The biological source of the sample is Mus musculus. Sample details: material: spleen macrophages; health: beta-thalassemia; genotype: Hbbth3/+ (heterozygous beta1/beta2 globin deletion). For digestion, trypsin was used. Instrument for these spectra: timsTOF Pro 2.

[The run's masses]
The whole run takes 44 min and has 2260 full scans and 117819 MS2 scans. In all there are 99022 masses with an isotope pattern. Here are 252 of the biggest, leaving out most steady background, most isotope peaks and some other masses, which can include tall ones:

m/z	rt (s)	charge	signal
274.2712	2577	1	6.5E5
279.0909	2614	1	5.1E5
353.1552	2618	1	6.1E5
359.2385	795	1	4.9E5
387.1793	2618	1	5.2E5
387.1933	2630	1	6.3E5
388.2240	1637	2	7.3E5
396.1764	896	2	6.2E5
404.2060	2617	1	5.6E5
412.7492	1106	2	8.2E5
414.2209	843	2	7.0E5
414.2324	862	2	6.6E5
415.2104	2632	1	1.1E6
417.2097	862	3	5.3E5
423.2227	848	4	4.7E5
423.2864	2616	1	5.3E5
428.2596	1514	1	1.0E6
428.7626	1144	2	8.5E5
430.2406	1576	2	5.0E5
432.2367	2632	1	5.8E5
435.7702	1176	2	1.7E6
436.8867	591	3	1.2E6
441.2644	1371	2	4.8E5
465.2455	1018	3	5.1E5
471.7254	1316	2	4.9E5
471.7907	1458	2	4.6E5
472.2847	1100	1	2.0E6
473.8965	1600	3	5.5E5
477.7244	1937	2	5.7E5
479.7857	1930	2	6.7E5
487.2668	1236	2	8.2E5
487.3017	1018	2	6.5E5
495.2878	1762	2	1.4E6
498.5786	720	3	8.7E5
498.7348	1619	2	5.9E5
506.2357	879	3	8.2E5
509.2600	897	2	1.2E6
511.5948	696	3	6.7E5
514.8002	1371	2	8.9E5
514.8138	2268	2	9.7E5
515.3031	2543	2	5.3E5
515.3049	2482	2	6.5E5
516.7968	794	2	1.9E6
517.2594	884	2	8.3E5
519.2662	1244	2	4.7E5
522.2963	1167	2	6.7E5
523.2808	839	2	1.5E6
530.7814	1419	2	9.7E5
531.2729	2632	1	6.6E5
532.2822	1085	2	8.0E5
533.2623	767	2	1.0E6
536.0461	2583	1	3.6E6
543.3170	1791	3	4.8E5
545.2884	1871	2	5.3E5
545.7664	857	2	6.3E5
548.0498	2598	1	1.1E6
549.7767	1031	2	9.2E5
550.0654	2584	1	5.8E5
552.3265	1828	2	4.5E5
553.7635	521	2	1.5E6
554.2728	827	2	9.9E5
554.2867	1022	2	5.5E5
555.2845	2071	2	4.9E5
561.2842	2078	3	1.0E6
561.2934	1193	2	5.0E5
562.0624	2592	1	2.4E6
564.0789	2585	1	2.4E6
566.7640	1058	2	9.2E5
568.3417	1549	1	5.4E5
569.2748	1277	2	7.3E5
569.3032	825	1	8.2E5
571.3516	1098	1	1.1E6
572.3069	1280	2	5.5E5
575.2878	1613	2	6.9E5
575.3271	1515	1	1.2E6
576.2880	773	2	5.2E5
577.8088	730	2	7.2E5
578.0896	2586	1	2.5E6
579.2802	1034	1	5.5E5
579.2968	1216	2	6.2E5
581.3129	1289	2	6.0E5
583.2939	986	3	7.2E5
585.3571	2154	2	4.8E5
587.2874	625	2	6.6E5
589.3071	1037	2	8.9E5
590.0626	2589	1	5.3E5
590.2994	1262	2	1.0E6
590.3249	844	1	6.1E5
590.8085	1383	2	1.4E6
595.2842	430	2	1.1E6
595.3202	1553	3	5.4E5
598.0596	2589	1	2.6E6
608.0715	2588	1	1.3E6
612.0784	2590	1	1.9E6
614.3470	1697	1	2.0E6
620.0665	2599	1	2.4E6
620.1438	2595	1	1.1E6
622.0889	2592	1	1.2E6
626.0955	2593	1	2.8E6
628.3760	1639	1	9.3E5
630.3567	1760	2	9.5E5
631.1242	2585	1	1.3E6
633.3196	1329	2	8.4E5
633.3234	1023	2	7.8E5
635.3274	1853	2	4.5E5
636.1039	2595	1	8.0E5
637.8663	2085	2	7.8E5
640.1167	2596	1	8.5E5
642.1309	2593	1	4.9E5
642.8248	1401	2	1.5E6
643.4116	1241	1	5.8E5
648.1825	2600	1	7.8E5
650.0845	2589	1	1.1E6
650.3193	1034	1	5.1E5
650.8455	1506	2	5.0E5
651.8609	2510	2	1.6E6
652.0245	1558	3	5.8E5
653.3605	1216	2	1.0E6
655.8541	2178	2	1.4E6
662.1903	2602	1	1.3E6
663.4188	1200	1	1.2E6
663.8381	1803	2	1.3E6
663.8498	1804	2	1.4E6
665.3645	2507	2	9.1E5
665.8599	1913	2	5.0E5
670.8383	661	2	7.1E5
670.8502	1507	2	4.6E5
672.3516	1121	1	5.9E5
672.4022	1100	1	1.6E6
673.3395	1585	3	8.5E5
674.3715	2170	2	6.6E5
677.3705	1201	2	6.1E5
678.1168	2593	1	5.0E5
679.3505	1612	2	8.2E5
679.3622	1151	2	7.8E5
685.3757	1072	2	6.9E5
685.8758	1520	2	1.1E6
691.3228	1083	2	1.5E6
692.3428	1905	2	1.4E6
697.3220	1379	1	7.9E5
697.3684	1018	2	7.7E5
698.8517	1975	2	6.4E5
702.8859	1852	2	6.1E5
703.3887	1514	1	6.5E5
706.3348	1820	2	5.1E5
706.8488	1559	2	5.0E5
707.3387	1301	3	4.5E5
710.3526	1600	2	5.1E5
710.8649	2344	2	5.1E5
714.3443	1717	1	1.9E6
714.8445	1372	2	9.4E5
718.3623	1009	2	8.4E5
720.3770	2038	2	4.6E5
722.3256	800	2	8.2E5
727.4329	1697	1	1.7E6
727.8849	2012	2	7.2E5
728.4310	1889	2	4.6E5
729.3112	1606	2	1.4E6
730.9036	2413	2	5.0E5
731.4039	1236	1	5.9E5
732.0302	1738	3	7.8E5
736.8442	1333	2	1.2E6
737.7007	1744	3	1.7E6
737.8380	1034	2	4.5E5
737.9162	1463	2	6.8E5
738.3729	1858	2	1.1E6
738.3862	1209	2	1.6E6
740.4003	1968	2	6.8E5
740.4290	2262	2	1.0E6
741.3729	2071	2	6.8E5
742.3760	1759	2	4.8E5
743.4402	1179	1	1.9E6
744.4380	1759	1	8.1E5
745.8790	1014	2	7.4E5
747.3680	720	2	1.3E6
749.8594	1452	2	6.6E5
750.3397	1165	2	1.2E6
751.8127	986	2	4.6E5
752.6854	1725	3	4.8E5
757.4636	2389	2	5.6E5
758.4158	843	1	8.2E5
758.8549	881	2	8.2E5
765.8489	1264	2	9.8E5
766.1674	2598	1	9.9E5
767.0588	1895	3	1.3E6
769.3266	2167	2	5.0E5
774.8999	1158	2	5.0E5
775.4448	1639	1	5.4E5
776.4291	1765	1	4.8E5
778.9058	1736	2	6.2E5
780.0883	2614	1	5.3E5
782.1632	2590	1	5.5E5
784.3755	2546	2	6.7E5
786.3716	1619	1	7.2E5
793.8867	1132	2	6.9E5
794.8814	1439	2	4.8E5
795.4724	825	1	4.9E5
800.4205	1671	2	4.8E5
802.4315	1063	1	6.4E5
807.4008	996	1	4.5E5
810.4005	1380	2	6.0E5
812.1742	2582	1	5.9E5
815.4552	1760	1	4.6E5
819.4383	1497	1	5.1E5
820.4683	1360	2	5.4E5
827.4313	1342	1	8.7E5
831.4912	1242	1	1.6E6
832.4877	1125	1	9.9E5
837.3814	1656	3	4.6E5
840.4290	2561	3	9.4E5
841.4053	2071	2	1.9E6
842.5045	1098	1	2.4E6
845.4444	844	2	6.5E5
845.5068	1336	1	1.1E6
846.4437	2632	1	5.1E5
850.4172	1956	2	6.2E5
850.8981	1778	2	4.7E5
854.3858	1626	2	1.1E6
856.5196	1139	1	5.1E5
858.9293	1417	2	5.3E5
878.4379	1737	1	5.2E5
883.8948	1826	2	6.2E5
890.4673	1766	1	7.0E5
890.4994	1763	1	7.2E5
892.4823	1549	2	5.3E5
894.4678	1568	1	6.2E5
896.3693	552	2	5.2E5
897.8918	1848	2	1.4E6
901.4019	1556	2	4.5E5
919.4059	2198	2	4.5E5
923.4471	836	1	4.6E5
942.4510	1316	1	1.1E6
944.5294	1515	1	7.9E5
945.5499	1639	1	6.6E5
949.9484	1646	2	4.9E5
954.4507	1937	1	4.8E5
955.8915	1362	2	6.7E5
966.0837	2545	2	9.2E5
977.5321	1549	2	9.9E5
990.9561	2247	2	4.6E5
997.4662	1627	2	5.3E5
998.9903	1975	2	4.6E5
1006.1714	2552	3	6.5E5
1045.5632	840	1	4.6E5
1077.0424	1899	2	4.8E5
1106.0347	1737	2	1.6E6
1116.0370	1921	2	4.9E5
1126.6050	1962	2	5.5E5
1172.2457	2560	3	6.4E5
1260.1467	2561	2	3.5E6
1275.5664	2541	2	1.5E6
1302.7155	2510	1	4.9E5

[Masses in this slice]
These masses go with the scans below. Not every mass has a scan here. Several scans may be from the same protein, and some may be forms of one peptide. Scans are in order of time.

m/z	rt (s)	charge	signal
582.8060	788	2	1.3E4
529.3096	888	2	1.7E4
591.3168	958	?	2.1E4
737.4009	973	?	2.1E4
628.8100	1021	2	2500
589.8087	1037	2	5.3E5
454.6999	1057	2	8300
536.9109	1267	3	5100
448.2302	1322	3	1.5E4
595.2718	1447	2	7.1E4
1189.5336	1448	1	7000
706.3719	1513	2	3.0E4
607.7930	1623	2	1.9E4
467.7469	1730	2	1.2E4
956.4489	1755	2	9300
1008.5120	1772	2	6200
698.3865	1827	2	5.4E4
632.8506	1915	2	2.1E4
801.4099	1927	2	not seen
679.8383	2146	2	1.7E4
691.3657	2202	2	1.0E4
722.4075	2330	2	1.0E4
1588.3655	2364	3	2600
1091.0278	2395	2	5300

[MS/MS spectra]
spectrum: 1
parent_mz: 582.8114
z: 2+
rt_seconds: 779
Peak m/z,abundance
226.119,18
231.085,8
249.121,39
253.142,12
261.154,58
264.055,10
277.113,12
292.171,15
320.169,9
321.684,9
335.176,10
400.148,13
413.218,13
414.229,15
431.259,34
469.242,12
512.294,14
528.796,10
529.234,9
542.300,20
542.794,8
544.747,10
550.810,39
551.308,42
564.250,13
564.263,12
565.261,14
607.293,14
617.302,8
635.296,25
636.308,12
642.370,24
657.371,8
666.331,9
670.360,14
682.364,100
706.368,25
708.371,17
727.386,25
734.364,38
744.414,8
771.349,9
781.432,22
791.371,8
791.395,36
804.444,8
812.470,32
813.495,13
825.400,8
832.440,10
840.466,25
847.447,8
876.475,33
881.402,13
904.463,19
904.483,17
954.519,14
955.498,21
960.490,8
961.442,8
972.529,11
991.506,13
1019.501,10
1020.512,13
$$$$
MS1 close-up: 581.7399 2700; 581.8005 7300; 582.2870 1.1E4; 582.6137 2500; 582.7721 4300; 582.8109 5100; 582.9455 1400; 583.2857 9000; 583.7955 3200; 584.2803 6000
Top hit: RYPM(ox)AVGLNK
P(correct): 95%
Other contenders: none
Labelled peaks: {"y2": 261.15, "b2": 320.17, "y4-NH3": 414.23, "y4": 431.26, "parent-CH4SO²⁺": 550.81, "parent-CH4SO²⁺ isotope": 551.31, "b4": 564.26, "b5": 635.30, "b6-CH4SO": 670.36, "a6": 706.37, "b7-CH4SO": 727.39, "b6": 734.36, "b7": 791.40, "b8-CH4SO": 840.47, "a8": 876.48, "b8": 904.46, "y9-NH3": 991.51}

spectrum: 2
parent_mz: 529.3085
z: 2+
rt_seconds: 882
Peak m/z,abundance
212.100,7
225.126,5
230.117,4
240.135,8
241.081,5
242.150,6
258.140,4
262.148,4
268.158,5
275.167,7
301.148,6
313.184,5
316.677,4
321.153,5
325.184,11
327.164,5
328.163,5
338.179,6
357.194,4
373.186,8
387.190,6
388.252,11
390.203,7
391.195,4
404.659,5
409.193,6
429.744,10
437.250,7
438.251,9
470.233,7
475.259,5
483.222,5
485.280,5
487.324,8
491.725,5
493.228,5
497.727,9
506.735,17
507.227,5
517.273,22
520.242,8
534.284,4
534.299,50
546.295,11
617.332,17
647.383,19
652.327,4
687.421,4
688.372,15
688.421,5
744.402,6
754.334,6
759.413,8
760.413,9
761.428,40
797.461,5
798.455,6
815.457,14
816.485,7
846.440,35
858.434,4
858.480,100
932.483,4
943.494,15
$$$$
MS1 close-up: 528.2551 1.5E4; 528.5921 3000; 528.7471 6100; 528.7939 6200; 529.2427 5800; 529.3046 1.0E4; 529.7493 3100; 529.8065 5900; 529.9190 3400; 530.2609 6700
Top hit: AKPNIPVYR
P(correct): 99%
Other contenders: none
Labelled peaks: {"y2-NH3": 321.15, "PNI internal": 325.18, "y2": 338.18, "y7²⁺": 429.74, "y3": 437.25, "y8-NH3²⁺": 485.28, "y4-NH3": 517.27, "y4": 534.30, "y5": 647.38, "y6-NH3": 744.40, "y6": 761.43, "y7": 858.48}

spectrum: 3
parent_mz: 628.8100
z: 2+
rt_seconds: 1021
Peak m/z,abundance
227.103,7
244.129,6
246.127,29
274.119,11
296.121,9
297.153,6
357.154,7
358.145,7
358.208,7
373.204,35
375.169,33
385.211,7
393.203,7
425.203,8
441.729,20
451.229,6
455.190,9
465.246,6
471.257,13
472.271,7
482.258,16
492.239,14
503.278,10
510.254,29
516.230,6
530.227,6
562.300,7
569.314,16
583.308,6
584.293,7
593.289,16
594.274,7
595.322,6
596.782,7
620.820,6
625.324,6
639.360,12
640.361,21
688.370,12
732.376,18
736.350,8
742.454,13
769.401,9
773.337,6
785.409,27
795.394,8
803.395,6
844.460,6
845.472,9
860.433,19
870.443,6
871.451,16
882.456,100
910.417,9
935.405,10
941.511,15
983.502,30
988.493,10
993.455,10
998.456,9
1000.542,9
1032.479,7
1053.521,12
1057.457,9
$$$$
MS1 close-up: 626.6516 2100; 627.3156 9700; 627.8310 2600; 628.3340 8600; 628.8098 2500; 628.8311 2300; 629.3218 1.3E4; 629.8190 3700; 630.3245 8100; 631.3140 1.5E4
Top hit: C(cam)LTPPESVPEK
P(correct): 99%
Other contenders: none
Labelled peaks: {"a2": 246.13, "b2": 274.12, "b3-H2O": 357.15, "y3": 373.20, "b3": 375.17, "y7²⁺": 393.20, "TPPE internal": 425.20, "y8²⁺": 441.73, "y4": 472.27, "PPESV internal": 510.25, "y7": 785.41, "y8": 882.46, "y9": 983.50}

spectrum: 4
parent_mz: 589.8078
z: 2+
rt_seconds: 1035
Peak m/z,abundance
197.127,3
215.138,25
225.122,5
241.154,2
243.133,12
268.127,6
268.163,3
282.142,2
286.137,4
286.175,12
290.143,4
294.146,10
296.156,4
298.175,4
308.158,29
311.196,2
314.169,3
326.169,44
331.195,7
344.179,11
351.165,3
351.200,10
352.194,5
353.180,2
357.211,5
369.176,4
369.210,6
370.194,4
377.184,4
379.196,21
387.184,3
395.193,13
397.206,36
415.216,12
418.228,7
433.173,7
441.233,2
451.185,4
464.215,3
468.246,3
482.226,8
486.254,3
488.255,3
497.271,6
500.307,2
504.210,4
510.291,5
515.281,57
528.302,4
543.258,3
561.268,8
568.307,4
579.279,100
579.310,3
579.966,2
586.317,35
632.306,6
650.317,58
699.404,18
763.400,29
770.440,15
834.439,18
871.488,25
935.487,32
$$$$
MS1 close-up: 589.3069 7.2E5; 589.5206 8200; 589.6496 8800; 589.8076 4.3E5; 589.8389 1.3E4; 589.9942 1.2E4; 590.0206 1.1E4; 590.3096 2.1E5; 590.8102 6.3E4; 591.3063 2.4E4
Top hit: not identified
Part of the spectrum fits: EITALAPSTM(ox)K (2+), giving b2 243.13, y2 294.15, b3 344.18, y3 395.19, b4 415.22, y4 482.23, b5 528.30, y5 579.28, y6 650.32, y7 763.40, y8 834.44, y9 935.49

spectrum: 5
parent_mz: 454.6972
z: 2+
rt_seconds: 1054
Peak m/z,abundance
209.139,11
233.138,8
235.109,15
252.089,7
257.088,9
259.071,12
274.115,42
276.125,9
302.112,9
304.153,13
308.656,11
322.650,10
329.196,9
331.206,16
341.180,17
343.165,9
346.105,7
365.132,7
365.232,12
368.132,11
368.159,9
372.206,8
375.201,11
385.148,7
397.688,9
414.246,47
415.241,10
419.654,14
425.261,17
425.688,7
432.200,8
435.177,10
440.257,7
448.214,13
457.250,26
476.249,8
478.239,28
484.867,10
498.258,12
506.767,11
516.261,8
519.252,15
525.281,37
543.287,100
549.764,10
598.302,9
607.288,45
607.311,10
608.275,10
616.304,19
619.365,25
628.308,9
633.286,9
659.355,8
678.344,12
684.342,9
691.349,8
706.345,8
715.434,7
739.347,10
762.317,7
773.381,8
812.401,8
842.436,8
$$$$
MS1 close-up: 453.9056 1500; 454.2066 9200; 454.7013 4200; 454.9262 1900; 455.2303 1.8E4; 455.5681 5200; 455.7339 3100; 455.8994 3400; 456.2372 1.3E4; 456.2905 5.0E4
Top hit: DWEM(ox)VGR
P(correct): 90%
Other contenders: none
Labelled peaks: {"a2": 274.12, "b2": 302.11, "y5²⁺": 304.15, "y3": 331.21, "y4-CH4SO": 414.25, "y4": 478.24, "y5-CH4SO": 543.29, "y5": 607.29}

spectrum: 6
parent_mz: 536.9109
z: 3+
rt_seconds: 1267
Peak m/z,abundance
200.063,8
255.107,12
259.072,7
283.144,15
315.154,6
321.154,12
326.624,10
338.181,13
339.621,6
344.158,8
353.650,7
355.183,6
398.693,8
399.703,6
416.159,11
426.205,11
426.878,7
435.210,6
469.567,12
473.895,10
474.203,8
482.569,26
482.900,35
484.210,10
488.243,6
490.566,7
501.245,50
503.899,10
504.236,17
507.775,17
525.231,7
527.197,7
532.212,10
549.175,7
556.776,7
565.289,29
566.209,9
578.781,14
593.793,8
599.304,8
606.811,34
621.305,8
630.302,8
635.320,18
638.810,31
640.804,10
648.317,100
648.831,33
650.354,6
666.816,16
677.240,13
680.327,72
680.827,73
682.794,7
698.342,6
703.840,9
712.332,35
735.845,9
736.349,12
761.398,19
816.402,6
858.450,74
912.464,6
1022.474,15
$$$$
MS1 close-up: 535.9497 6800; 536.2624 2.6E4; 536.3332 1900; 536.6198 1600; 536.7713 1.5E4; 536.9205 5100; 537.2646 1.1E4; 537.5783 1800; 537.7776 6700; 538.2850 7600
Top hit: GQM(ox)M(ox)DRPIFYYR
P(correct): 99%
Other contenders: none
Labelled peaks: {"y2-NH3": 321.15, "y2": 338.18, "b7-NH3²⁺": 416.16, "FYY internal": 474.20, "y3": 501.25, "y7²⁺": 507.78, "y8-NH3²⁺": 556.78, "y8²⁺": 565.29, "M(ox)M(ox)DR internal": 566.21, "y9-CH4SO²⁺": 606.81, "y9-NH3²⁺": 630.30, "y9²⁺": 638.81, "y4": 648.32, "y10-CH4SO²⁺": 680.33, "y10-CH4SO²⁺ isotope": 680.83, "y10²⁺": 712.33, "y5": 761.40, "y6": 858.45}

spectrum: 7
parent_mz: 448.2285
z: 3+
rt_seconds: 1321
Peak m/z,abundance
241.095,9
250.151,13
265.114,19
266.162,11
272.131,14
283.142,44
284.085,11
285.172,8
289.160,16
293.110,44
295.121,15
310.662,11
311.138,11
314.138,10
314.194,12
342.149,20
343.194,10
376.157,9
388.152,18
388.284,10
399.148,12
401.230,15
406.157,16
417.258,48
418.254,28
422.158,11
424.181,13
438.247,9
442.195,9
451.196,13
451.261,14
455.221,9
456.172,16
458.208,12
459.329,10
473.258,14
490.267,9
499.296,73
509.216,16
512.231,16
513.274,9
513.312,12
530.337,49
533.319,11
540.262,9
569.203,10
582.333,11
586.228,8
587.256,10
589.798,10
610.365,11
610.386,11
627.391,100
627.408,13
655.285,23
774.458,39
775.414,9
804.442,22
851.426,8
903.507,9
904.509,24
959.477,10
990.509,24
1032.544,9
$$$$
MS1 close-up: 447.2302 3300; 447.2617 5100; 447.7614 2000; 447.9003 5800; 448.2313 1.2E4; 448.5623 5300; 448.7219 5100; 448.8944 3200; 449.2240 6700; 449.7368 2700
Top hit: FYEEFPINRK
P(correct): 99%
Other contenders: none
Labelled peaks: {"a2": 283.14, "b2": 311.14, "EEF-H2O internal": 388.15, "EEF internal": 406.16, "y3": 417.26, "YEE internal": 422.16, "y4-NH3": 513.31, "y4": 530.34, "y9-NH3²⁺": 589.80, "y5-NH3": 610.37, "y5": 627.39, "y6": 774.46, "y7": 903.51, "y8": 1032.54}

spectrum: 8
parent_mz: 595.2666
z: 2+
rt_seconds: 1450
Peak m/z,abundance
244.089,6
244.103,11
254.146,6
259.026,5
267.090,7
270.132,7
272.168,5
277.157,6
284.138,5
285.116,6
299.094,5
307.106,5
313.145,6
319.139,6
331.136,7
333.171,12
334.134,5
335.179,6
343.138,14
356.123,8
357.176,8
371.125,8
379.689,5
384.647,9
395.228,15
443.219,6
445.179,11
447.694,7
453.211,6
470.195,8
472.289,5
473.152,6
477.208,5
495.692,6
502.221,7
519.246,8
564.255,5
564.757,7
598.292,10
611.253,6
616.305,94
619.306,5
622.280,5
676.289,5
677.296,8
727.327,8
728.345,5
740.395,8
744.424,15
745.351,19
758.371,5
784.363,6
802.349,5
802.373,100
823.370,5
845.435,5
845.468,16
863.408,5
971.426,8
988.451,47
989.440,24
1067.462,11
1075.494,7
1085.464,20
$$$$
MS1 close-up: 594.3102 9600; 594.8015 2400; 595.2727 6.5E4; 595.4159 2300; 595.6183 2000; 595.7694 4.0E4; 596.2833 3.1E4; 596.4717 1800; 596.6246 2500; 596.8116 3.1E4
Top hit: NSWGEPWGEK
P(correct): 99%
Other contenders: none
Labelled peaks: {"PW internal": 284.14, "y3": 333.17, "b4": 445.18, "y4-NH3": 502.22, "y4": 519.25, "y5-H2O": 598.29, "y5": 616.31, "y6-H2O": 727.33, "y6": 745.35, "y7-H2O": 784.36, "y7": 802.37, "y8-NH3": 971.43, "y8": 988.45, "y9": 1075.49}

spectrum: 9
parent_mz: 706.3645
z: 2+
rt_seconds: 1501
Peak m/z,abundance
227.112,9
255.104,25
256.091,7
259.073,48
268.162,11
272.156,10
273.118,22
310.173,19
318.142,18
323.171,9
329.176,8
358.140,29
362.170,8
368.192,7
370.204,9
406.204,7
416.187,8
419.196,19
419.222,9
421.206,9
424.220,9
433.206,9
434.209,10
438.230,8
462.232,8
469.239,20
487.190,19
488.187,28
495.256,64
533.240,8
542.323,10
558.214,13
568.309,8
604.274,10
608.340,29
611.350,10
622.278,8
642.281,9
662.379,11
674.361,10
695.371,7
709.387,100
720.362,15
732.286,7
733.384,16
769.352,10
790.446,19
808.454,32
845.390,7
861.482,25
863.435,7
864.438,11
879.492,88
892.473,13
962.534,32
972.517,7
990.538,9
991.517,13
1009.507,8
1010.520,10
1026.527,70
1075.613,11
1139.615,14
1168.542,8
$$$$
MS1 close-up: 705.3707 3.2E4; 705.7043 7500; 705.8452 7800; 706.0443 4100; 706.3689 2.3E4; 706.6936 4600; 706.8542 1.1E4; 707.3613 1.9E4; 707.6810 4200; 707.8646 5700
Top hit: GNTLM(ox)AVTLGQYK
P(correct): 99%
Other contenders: none
Labelled peaks: {"b3-NH3": 256.09, "b3": 273.12, "y2": 310.17, "b4-H2O": 368.19, "M(ox)AVT internal": 419.20, "y3-NH3": 421.21, "y3": 438.23, "LGQY internal": 462.23, "b5-CH4SO": 469.24, "y4": 495.26, "b5": 533.24, "b6": 604.27, "y5": 608.34, "parent-CH4SO²⁺": 674.36, "y6": 709.39, "y7-H2O": 790.45, "y7": 808.45, "y8-H2O": 861.48, "y8": 879.49, "y9-CH4SO": 962.53, "y9-NH3": 1009.51, "y9": 1026.53, "y10-CH4SO": 1075.61, "y10": 1139.62}

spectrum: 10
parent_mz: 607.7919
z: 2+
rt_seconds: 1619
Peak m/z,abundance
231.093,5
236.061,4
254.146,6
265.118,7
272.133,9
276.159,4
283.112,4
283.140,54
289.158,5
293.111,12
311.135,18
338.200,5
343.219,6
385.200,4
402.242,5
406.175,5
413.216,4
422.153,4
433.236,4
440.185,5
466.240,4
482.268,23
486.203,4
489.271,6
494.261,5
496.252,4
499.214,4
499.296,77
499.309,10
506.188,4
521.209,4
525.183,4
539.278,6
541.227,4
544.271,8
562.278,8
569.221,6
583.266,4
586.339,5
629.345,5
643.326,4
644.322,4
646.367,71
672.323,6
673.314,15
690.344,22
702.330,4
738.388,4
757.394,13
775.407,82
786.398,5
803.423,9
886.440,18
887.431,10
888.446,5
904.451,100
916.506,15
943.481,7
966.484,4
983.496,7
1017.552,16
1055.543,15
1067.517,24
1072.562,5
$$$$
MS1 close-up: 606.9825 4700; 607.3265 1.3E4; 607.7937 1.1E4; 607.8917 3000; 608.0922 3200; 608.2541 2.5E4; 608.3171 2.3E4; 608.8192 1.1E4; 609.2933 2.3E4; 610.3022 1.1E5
Relative to scan 7, the neutral mass is about 128.09 Da lighter. Recurring here: that scan's b2. Moved by the same mass: scan 7's y3 to 289.16 (y2 here), y4 to 402.24 (y3 here), y5 to 499.30 (y4 here), y6 to 646.37 (y5 here), y7 to 775.41 (y6 here).
Top hit: FYEEFPINR
P(correct): 99%
Other contenders: none
Labelled peaks: {"YE-CO internal": 265.12, "y2-NH3": 272.13, "a2": 283.14, "y2": 289.16, "YE internal": 293.11, "b2": 311.14, "y3": 402.24, "YEE internal": 422.15, "b3": 440.19, "y4-NH3": 482.27, "y4": 499.30, "a4": 541.23, "b4": 569.22, "y5-NH3": 629.35, "y5": 646.37, "y6-H2O": 757.39, "y6": 775.41, "y7-H2O": 886.44, "y7-NH3": 887.43, "y7": 904.45, "y8": 1067.52}

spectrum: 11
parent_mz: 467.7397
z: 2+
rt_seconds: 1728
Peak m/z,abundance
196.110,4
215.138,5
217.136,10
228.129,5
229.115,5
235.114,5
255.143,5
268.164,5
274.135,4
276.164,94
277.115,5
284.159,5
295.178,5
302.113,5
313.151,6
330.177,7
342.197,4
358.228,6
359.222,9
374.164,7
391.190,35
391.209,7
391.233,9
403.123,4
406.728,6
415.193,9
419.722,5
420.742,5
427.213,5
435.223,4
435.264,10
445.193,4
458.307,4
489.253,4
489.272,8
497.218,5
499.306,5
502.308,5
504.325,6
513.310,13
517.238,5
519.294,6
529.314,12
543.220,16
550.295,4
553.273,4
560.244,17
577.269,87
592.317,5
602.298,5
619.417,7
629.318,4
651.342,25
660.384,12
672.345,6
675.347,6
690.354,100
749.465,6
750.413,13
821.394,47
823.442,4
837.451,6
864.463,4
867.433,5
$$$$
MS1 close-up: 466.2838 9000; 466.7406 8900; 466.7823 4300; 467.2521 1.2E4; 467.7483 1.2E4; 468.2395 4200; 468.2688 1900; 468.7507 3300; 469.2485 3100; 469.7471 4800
Top hit: LMIWDTR
P(correct): 95%
Other contenders: none
Labelled peaks: {"a2": 217.14, "y2": 276.16, "WD internal": 302.11, "y3-NH3": 374.16, "y3": 391.19, "IWD internal": 415.19, "y4-NH3": 560.24, "y4": 577.27, "y5-H2O": 672.35, "y5": 690.35, "y6": 821.39}

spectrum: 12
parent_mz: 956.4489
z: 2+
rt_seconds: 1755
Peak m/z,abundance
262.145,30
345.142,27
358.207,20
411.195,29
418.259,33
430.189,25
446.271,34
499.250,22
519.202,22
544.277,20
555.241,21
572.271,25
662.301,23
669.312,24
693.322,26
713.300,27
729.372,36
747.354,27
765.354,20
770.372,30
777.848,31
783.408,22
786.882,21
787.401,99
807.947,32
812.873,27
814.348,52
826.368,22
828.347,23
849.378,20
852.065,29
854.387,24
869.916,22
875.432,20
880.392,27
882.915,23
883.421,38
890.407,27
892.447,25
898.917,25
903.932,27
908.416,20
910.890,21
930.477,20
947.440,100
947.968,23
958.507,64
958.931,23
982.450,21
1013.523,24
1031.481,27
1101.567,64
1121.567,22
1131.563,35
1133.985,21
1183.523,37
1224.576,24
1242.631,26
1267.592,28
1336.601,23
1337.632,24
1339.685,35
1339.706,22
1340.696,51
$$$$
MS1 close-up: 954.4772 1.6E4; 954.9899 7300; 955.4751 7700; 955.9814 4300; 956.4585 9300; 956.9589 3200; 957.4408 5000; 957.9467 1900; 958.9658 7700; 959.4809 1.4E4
Top hit: FPLSFHSDEYQDALSR
P(correct): 90%
Other contenders: none
Labelled peaks: {"b3": 358.21, "y4": 446.27, "y5-NH3": 544.28, "b6": 729.37, "y13²⁺": 777.85, "y15²⁺": 882.92, "y15²⁺ isotope": 883.42, "parent-H2O²⁺": 947.44, "y10": 1183.52}

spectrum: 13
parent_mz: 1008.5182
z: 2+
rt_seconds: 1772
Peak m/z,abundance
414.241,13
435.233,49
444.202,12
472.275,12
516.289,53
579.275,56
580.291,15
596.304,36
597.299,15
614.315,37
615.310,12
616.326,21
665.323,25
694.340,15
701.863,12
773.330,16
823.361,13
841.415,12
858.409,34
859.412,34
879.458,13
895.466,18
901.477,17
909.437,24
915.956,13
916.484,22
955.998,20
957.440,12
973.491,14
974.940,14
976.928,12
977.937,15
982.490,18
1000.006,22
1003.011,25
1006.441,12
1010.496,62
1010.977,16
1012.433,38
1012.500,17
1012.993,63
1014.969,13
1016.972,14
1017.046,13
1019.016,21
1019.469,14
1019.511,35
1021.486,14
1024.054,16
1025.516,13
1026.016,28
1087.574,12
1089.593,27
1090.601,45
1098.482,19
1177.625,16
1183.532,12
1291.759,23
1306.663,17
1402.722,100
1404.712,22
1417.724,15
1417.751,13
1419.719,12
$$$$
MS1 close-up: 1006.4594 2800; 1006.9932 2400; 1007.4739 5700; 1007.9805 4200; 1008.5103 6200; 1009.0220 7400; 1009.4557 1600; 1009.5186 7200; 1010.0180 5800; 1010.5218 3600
Top hit: AVLESNPESPITITEPYR
P(correct): 90%
Other contenders: none
Labelled peaks: {"y3": 435.23, "b6-H2O": 596.30, "b6": 614.32, "y5": 665.32, "b7-NH3": 694.34, "y12²⁺": 701.86, "y15-NH3²⁺": 858.41, "y7": 879.46, "b9-H2O": 909.44, "parent-NH3²⁺": 1000.01, "y9": 1089.59, "y12": 1402.72}

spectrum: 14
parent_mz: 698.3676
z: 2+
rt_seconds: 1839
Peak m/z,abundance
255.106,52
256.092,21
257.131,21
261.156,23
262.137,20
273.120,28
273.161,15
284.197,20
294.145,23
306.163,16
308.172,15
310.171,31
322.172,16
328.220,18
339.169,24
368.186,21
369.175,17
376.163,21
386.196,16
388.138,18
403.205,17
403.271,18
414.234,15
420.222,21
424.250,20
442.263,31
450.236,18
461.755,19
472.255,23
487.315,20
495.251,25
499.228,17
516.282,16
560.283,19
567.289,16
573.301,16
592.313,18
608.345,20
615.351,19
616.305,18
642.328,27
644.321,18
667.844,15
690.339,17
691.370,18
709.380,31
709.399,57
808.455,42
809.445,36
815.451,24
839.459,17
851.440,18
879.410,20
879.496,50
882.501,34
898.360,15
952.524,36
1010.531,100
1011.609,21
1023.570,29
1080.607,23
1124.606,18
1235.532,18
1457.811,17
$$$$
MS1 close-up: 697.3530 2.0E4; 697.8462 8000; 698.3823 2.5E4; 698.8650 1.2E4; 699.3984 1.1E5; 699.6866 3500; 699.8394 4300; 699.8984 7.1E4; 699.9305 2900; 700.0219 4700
Compared with scan 9, the neutral mass is about 15.99 Da lighter. The peaks in common include that scan's b3, y2, y4, y5, y6, y7 and y8. Moved by the same mass: scan 9's y9 to 1010.53.
Top hit: GNTLMAVTLGQYK
P(correct): 99%
Other contenders: none
Labelled peaks: {"b3-H2O": 255.11, "b3-NH3": 256.09, "b3": 273.12, "y2": 310.17, "b4-H2O": 368.19, "b4-NH3": 369.18, "b4": 386.20, "y3-H2O": 420.22, "y4": 495.25, "b5-H2O": 499.23, "y5": 608.35, "y6-H2O": 691.37, "y6": 709.38, "y7": 808.46, "y8": 879.50, "y9": 1010.53}

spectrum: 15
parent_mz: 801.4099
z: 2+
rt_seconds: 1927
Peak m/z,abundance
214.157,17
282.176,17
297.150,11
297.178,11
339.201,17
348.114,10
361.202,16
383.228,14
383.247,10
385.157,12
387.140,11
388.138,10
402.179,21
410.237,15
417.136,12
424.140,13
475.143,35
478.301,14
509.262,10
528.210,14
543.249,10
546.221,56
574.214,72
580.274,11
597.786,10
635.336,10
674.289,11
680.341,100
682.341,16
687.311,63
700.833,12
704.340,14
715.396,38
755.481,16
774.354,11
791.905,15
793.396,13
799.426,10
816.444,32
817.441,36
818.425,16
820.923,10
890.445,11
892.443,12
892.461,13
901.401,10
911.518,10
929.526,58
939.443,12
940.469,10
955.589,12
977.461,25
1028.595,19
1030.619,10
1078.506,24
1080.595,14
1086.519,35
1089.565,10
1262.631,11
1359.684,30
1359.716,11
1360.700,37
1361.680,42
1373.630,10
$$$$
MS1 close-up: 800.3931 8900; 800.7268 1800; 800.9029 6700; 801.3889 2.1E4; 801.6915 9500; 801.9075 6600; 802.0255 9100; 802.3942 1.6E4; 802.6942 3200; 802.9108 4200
Top hit: (pyro)-QM(ox)TDVVLTPATDALK
P(correct): 80%
Other contenders: another sequence or form (prob. 20%)
Labelled peaks: {"LTPA internal": 383.23, "b4": 475.14, "a5": 546.22, "b5": 574.21, "y7": 715.40, "y8": 816.44, "y9-H2O": 911.52, "y9": 929.53, "y10": 1028.60}

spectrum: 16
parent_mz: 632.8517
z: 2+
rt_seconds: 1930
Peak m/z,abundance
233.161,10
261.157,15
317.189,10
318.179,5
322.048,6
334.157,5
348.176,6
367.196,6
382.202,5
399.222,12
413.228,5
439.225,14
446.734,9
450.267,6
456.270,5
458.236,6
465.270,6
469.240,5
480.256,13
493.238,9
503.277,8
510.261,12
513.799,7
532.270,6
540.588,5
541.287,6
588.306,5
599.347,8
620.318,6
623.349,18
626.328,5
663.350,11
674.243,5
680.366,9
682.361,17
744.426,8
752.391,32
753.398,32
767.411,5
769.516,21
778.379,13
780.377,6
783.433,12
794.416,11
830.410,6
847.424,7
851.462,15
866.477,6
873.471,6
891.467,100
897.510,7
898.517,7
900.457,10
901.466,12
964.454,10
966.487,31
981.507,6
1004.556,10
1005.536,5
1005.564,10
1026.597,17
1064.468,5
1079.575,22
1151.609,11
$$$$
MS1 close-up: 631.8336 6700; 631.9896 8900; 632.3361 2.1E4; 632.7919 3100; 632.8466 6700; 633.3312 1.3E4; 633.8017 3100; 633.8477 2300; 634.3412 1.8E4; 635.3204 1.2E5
Top hit: LFLPNSIYAAR
P(correct): 98%
Other contenders: none
Labelled peaks: {"a2": 233.16, "b2": 261.16, "y3": 317.19, "y4": 480.26, "y6-NH3": 663.35, "y6": 680.37, "y7": 794.42, "y8-H2O": 873.47, "y8": 891.47, "y9": 1004.56, "y9 isotope": 1005.56, "y10": 1151.61}
Looks chimeric with: LALDVEIATYR (2+), giving y3 439.23, y4 510.26, y5 623.35, y6 752.39, y7 851.46, y8 966.49, y9 1079.58

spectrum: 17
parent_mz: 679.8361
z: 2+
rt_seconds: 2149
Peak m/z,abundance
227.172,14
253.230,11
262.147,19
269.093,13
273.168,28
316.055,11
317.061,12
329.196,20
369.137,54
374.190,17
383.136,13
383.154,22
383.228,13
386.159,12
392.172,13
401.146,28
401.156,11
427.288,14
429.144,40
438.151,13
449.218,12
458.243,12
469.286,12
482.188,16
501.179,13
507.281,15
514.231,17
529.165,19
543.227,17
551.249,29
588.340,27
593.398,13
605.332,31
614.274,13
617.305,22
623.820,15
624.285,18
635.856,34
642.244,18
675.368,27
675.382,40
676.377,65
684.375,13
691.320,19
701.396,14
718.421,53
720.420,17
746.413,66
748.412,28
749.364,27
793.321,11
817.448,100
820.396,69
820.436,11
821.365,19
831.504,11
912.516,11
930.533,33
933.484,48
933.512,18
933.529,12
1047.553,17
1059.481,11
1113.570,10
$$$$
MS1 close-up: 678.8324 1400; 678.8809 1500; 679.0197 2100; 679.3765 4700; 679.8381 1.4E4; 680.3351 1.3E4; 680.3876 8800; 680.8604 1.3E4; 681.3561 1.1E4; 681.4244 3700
Top hit: C(pyrocam)GDLLAASQVVSR
P(correct): 70%
Other contenders: another sequence or form (prob. 30%)
Labelled peaks: {"y2": 262.15, "b3": 316.06, "a4": 401.15, "b4": 429.14, "y5": 588.34, "y6": 675.38, "y7": 746.41, "y8": 817.45, "y9-H2O": 912.52, "y9": 930.53}

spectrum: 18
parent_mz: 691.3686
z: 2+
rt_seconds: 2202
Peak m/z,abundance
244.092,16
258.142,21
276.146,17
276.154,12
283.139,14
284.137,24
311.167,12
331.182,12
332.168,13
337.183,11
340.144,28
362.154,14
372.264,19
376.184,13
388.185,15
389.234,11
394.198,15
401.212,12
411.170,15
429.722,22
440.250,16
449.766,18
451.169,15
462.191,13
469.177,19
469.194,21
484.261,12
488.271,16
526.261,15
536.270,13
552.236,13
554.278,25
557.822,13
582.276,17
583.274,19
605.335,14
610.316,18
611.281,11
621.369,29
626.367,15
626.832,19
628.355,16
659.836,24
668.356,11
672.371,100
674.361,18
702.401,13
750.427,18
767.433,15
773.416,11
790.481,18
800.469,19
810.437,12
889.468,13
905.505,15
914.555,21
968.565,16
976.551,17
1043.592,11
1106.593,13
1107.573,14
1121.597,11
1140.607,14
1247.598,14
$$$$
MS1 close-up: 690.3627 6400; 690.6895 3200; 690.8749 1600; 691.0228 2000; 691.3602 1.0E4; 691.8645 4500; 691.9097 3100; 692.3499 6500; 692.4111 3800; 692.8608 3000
Top hit: ELD(-h2o)ELKPWIEK
P(correct): 50%
Other contenders: ELDE(-h2o)LKPWIEK (prob. 35%); another sequence or form (prob. 15%)
Labelled peaks, taking the likeliest candidate: {"y2-H2O": 258.14, "y2": 276.15, "b3": 340.14, "y3": 389.23, "b4": 469.19, "a5": 554.28, "b5": 582.28, "y5": 672.37, "y6": 800.47, "b9": 1106.59, "y9-H2O": 1121.60}

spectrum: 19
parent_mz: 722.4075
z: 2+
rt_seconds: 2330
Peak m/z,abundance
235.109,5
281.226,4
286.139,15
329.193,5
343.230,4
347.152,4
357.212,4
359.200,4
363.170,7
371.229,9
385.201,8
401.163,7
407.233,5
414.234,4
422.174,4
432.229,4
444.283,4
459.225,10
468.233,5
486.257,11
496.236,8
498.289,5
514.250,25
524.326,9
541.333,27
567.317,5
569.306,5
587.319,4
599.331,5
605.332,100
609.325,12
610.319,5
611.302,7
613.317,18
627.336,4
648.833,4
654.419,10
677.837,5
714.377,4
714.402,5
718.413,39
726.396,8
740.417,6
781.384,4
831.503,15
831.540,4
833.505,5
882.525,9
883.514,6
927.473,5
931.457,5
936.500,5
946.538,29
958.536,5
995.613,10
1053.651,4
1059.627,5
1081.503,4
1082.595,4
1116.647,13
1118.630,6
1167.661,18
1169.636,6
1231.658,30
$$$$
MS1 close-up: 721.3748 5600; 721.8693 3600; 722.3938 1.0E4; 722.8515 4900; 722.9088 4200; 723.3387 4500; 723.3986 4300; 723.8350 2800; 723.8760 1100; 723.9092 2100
Top hit: VIDGLDLLPTM(ox)LK
P(correct): 99%
Other contenders: none
Labelled peaks: {"IDG internal": 286.14, "y3-CH4SO": 343.23, "a4": 357.21, "b4": 385.20, "DGLD internal": 401.16, "y3": 407.23, "y4-CH4SO": 444.28, "LPTM(ox) internal": 459.23, "b5": 498.29, "y5-CH4SO": 541.33, "y5-H2O": 587.32, "y5": 605.33, "b6": 613.32, "y6-CH4SO": 654.42, "y6": 718.41, "b7": 726.40, "y7": 831.50, "y8-CH4SO": 882.53, "y8": 946.54, "y9-CH4SO": 995.61, "y9": 1059.63, "y10": 1116.65, "y11-CH4SO": 1167.66, "y11": 1231.66}

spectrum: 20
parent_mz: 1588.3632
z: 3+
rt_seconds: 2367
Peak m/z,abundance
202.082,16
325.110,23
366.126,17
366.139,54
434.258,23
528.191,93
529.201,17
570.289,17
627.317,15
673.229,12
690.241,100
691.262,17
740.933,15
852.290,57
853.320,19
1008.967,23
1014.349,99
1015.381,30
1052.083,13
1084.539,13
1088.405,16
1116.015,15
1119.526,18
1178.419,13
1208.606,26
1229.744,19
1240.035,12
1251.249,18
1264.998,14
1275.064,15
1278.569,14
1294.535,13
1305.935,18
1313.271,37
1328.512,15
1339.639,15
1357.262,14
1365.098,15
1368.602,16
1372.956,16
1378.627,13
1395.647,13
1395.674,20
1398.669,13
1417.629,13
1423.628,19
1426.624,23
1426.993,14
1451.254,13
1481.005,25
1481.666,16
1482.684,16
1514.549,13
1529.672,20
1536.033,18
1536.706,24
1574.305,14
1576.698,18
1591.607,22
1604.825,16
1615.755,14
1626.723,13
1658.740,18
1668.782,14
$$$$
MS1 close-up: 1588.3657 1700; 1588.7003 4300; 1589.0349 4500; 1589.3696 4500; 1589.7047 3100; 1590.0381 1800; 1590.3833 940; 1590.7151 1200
Top hit: none found

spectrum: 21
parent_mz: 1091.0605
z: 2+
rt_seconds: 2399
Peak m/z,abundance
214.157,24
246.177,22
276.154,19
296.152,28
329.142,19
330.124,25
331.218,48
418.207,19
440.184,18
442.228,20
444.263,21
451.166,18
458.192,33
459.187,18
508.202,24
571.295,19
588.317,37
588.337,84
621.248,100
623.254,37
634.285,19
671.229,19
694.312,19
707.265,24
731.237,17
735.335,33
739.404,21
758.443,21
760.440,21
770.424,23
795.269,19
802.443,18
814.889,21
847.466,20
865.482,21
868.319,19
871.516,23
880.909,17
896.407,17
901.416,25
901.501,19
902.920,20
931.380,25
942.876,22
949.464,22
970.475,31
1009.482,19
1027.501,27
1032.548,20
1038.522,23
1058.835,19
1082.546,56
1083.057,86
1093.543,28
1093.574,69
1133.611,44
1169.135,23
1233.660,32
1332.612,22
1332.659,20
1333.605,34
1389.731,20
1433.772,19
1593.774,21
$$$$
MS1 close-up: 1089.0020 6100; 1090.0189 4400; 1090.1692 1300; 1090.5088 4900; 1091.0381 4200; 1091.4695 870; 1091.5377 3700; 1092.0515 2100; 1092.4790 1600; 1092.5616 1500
Top hit: QLAQFC(cam)SITTC(cam)LAVGGLDVK
P(correct): 90%
Other contenders: none
Labelled peaks: {"a2": 214.16, "y2": 246.18, "b5-NH3": 571.30, "b5": 588.32, "y6": 588.34, "y8": 758.44, "y9": 871.52, "y18²⁺": 970.48, "parent-NH3²⁺": 1082.55, "parent-NH3²⁺ isotope": 1083.06, "y12": 1233.66, "y14": 1433.77, "b14": 1593.77}

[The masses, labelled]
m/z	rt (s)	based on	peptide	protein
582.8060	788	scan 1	RYPM(ox)AVGLNK	Rpl36
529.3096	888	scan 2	AKPNIPVYR	Galns
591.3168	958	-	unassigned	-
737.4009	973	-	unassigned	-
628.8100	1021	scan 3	C(cam)LTPPESVPEK	Galns
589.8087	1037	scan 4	unassigned	-
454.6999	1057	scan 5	DWEM(ox)VGR	Galns
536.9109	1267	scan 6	GQM(ox)M(ox)DRPIFYYR	Galns
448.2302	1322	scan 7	FYEEFPINRK	Galns
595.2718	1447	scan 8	NSWGEPWGEK	Ctsz
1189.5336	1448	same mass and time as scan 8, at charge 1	NSWGEPWGEK	Ctsz
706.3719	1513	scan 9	GNTLM(ox)AVTLGQYK	Galns
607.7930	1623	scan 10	FYEEFPINR	Galns
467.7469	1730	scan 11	LMIWDTR	Rbbp4 (or a close relative)
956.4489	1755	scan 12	FPLSFHSDEYQDALSR	Galns
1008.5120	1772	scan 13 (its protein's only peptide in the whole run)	AVLESNPESPITITEPYR	Gemin5 (rests on one peptide)
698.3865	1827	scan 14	GNTLMAVTLGQYK	Galns
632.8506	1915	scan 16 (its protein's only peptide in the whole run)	LFLPNSIYAAR	Csf2rb2 (or a close relative) (rests on one peptide)
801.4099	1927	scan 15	(pyro)-QM(ox)TDVVLTPATDALK (uncertain)	Nup93, if the peptide is right
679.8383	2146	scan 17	C(pyrocam)GDLLAASQVVSR (uncertain)	Nup93, if the peptide is right
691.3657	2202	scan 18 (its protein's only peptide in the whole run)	ELD(-h2o)ELKPWIEK (site uncertain)	Prpf3 (rests on one peptide)
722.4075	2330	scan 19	VIDGLDLLPTM(ox)LK	Galns
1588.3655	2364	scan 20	unassigned	-
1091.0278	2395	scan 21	QLAQFC(cam)SITTC(cam)LAVGGLDVK	Ddx27

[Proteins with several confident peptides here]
- Scans 2, 3, 5, 6, 7, 9, 10, 12, 14 and 19: 9 peptides of N-acetylgalactosamine-6-sulfatase (Galns, Q571E4). These scans cover residues 171-196, 360-397, 450-465 and 505-515 of its 520 residues.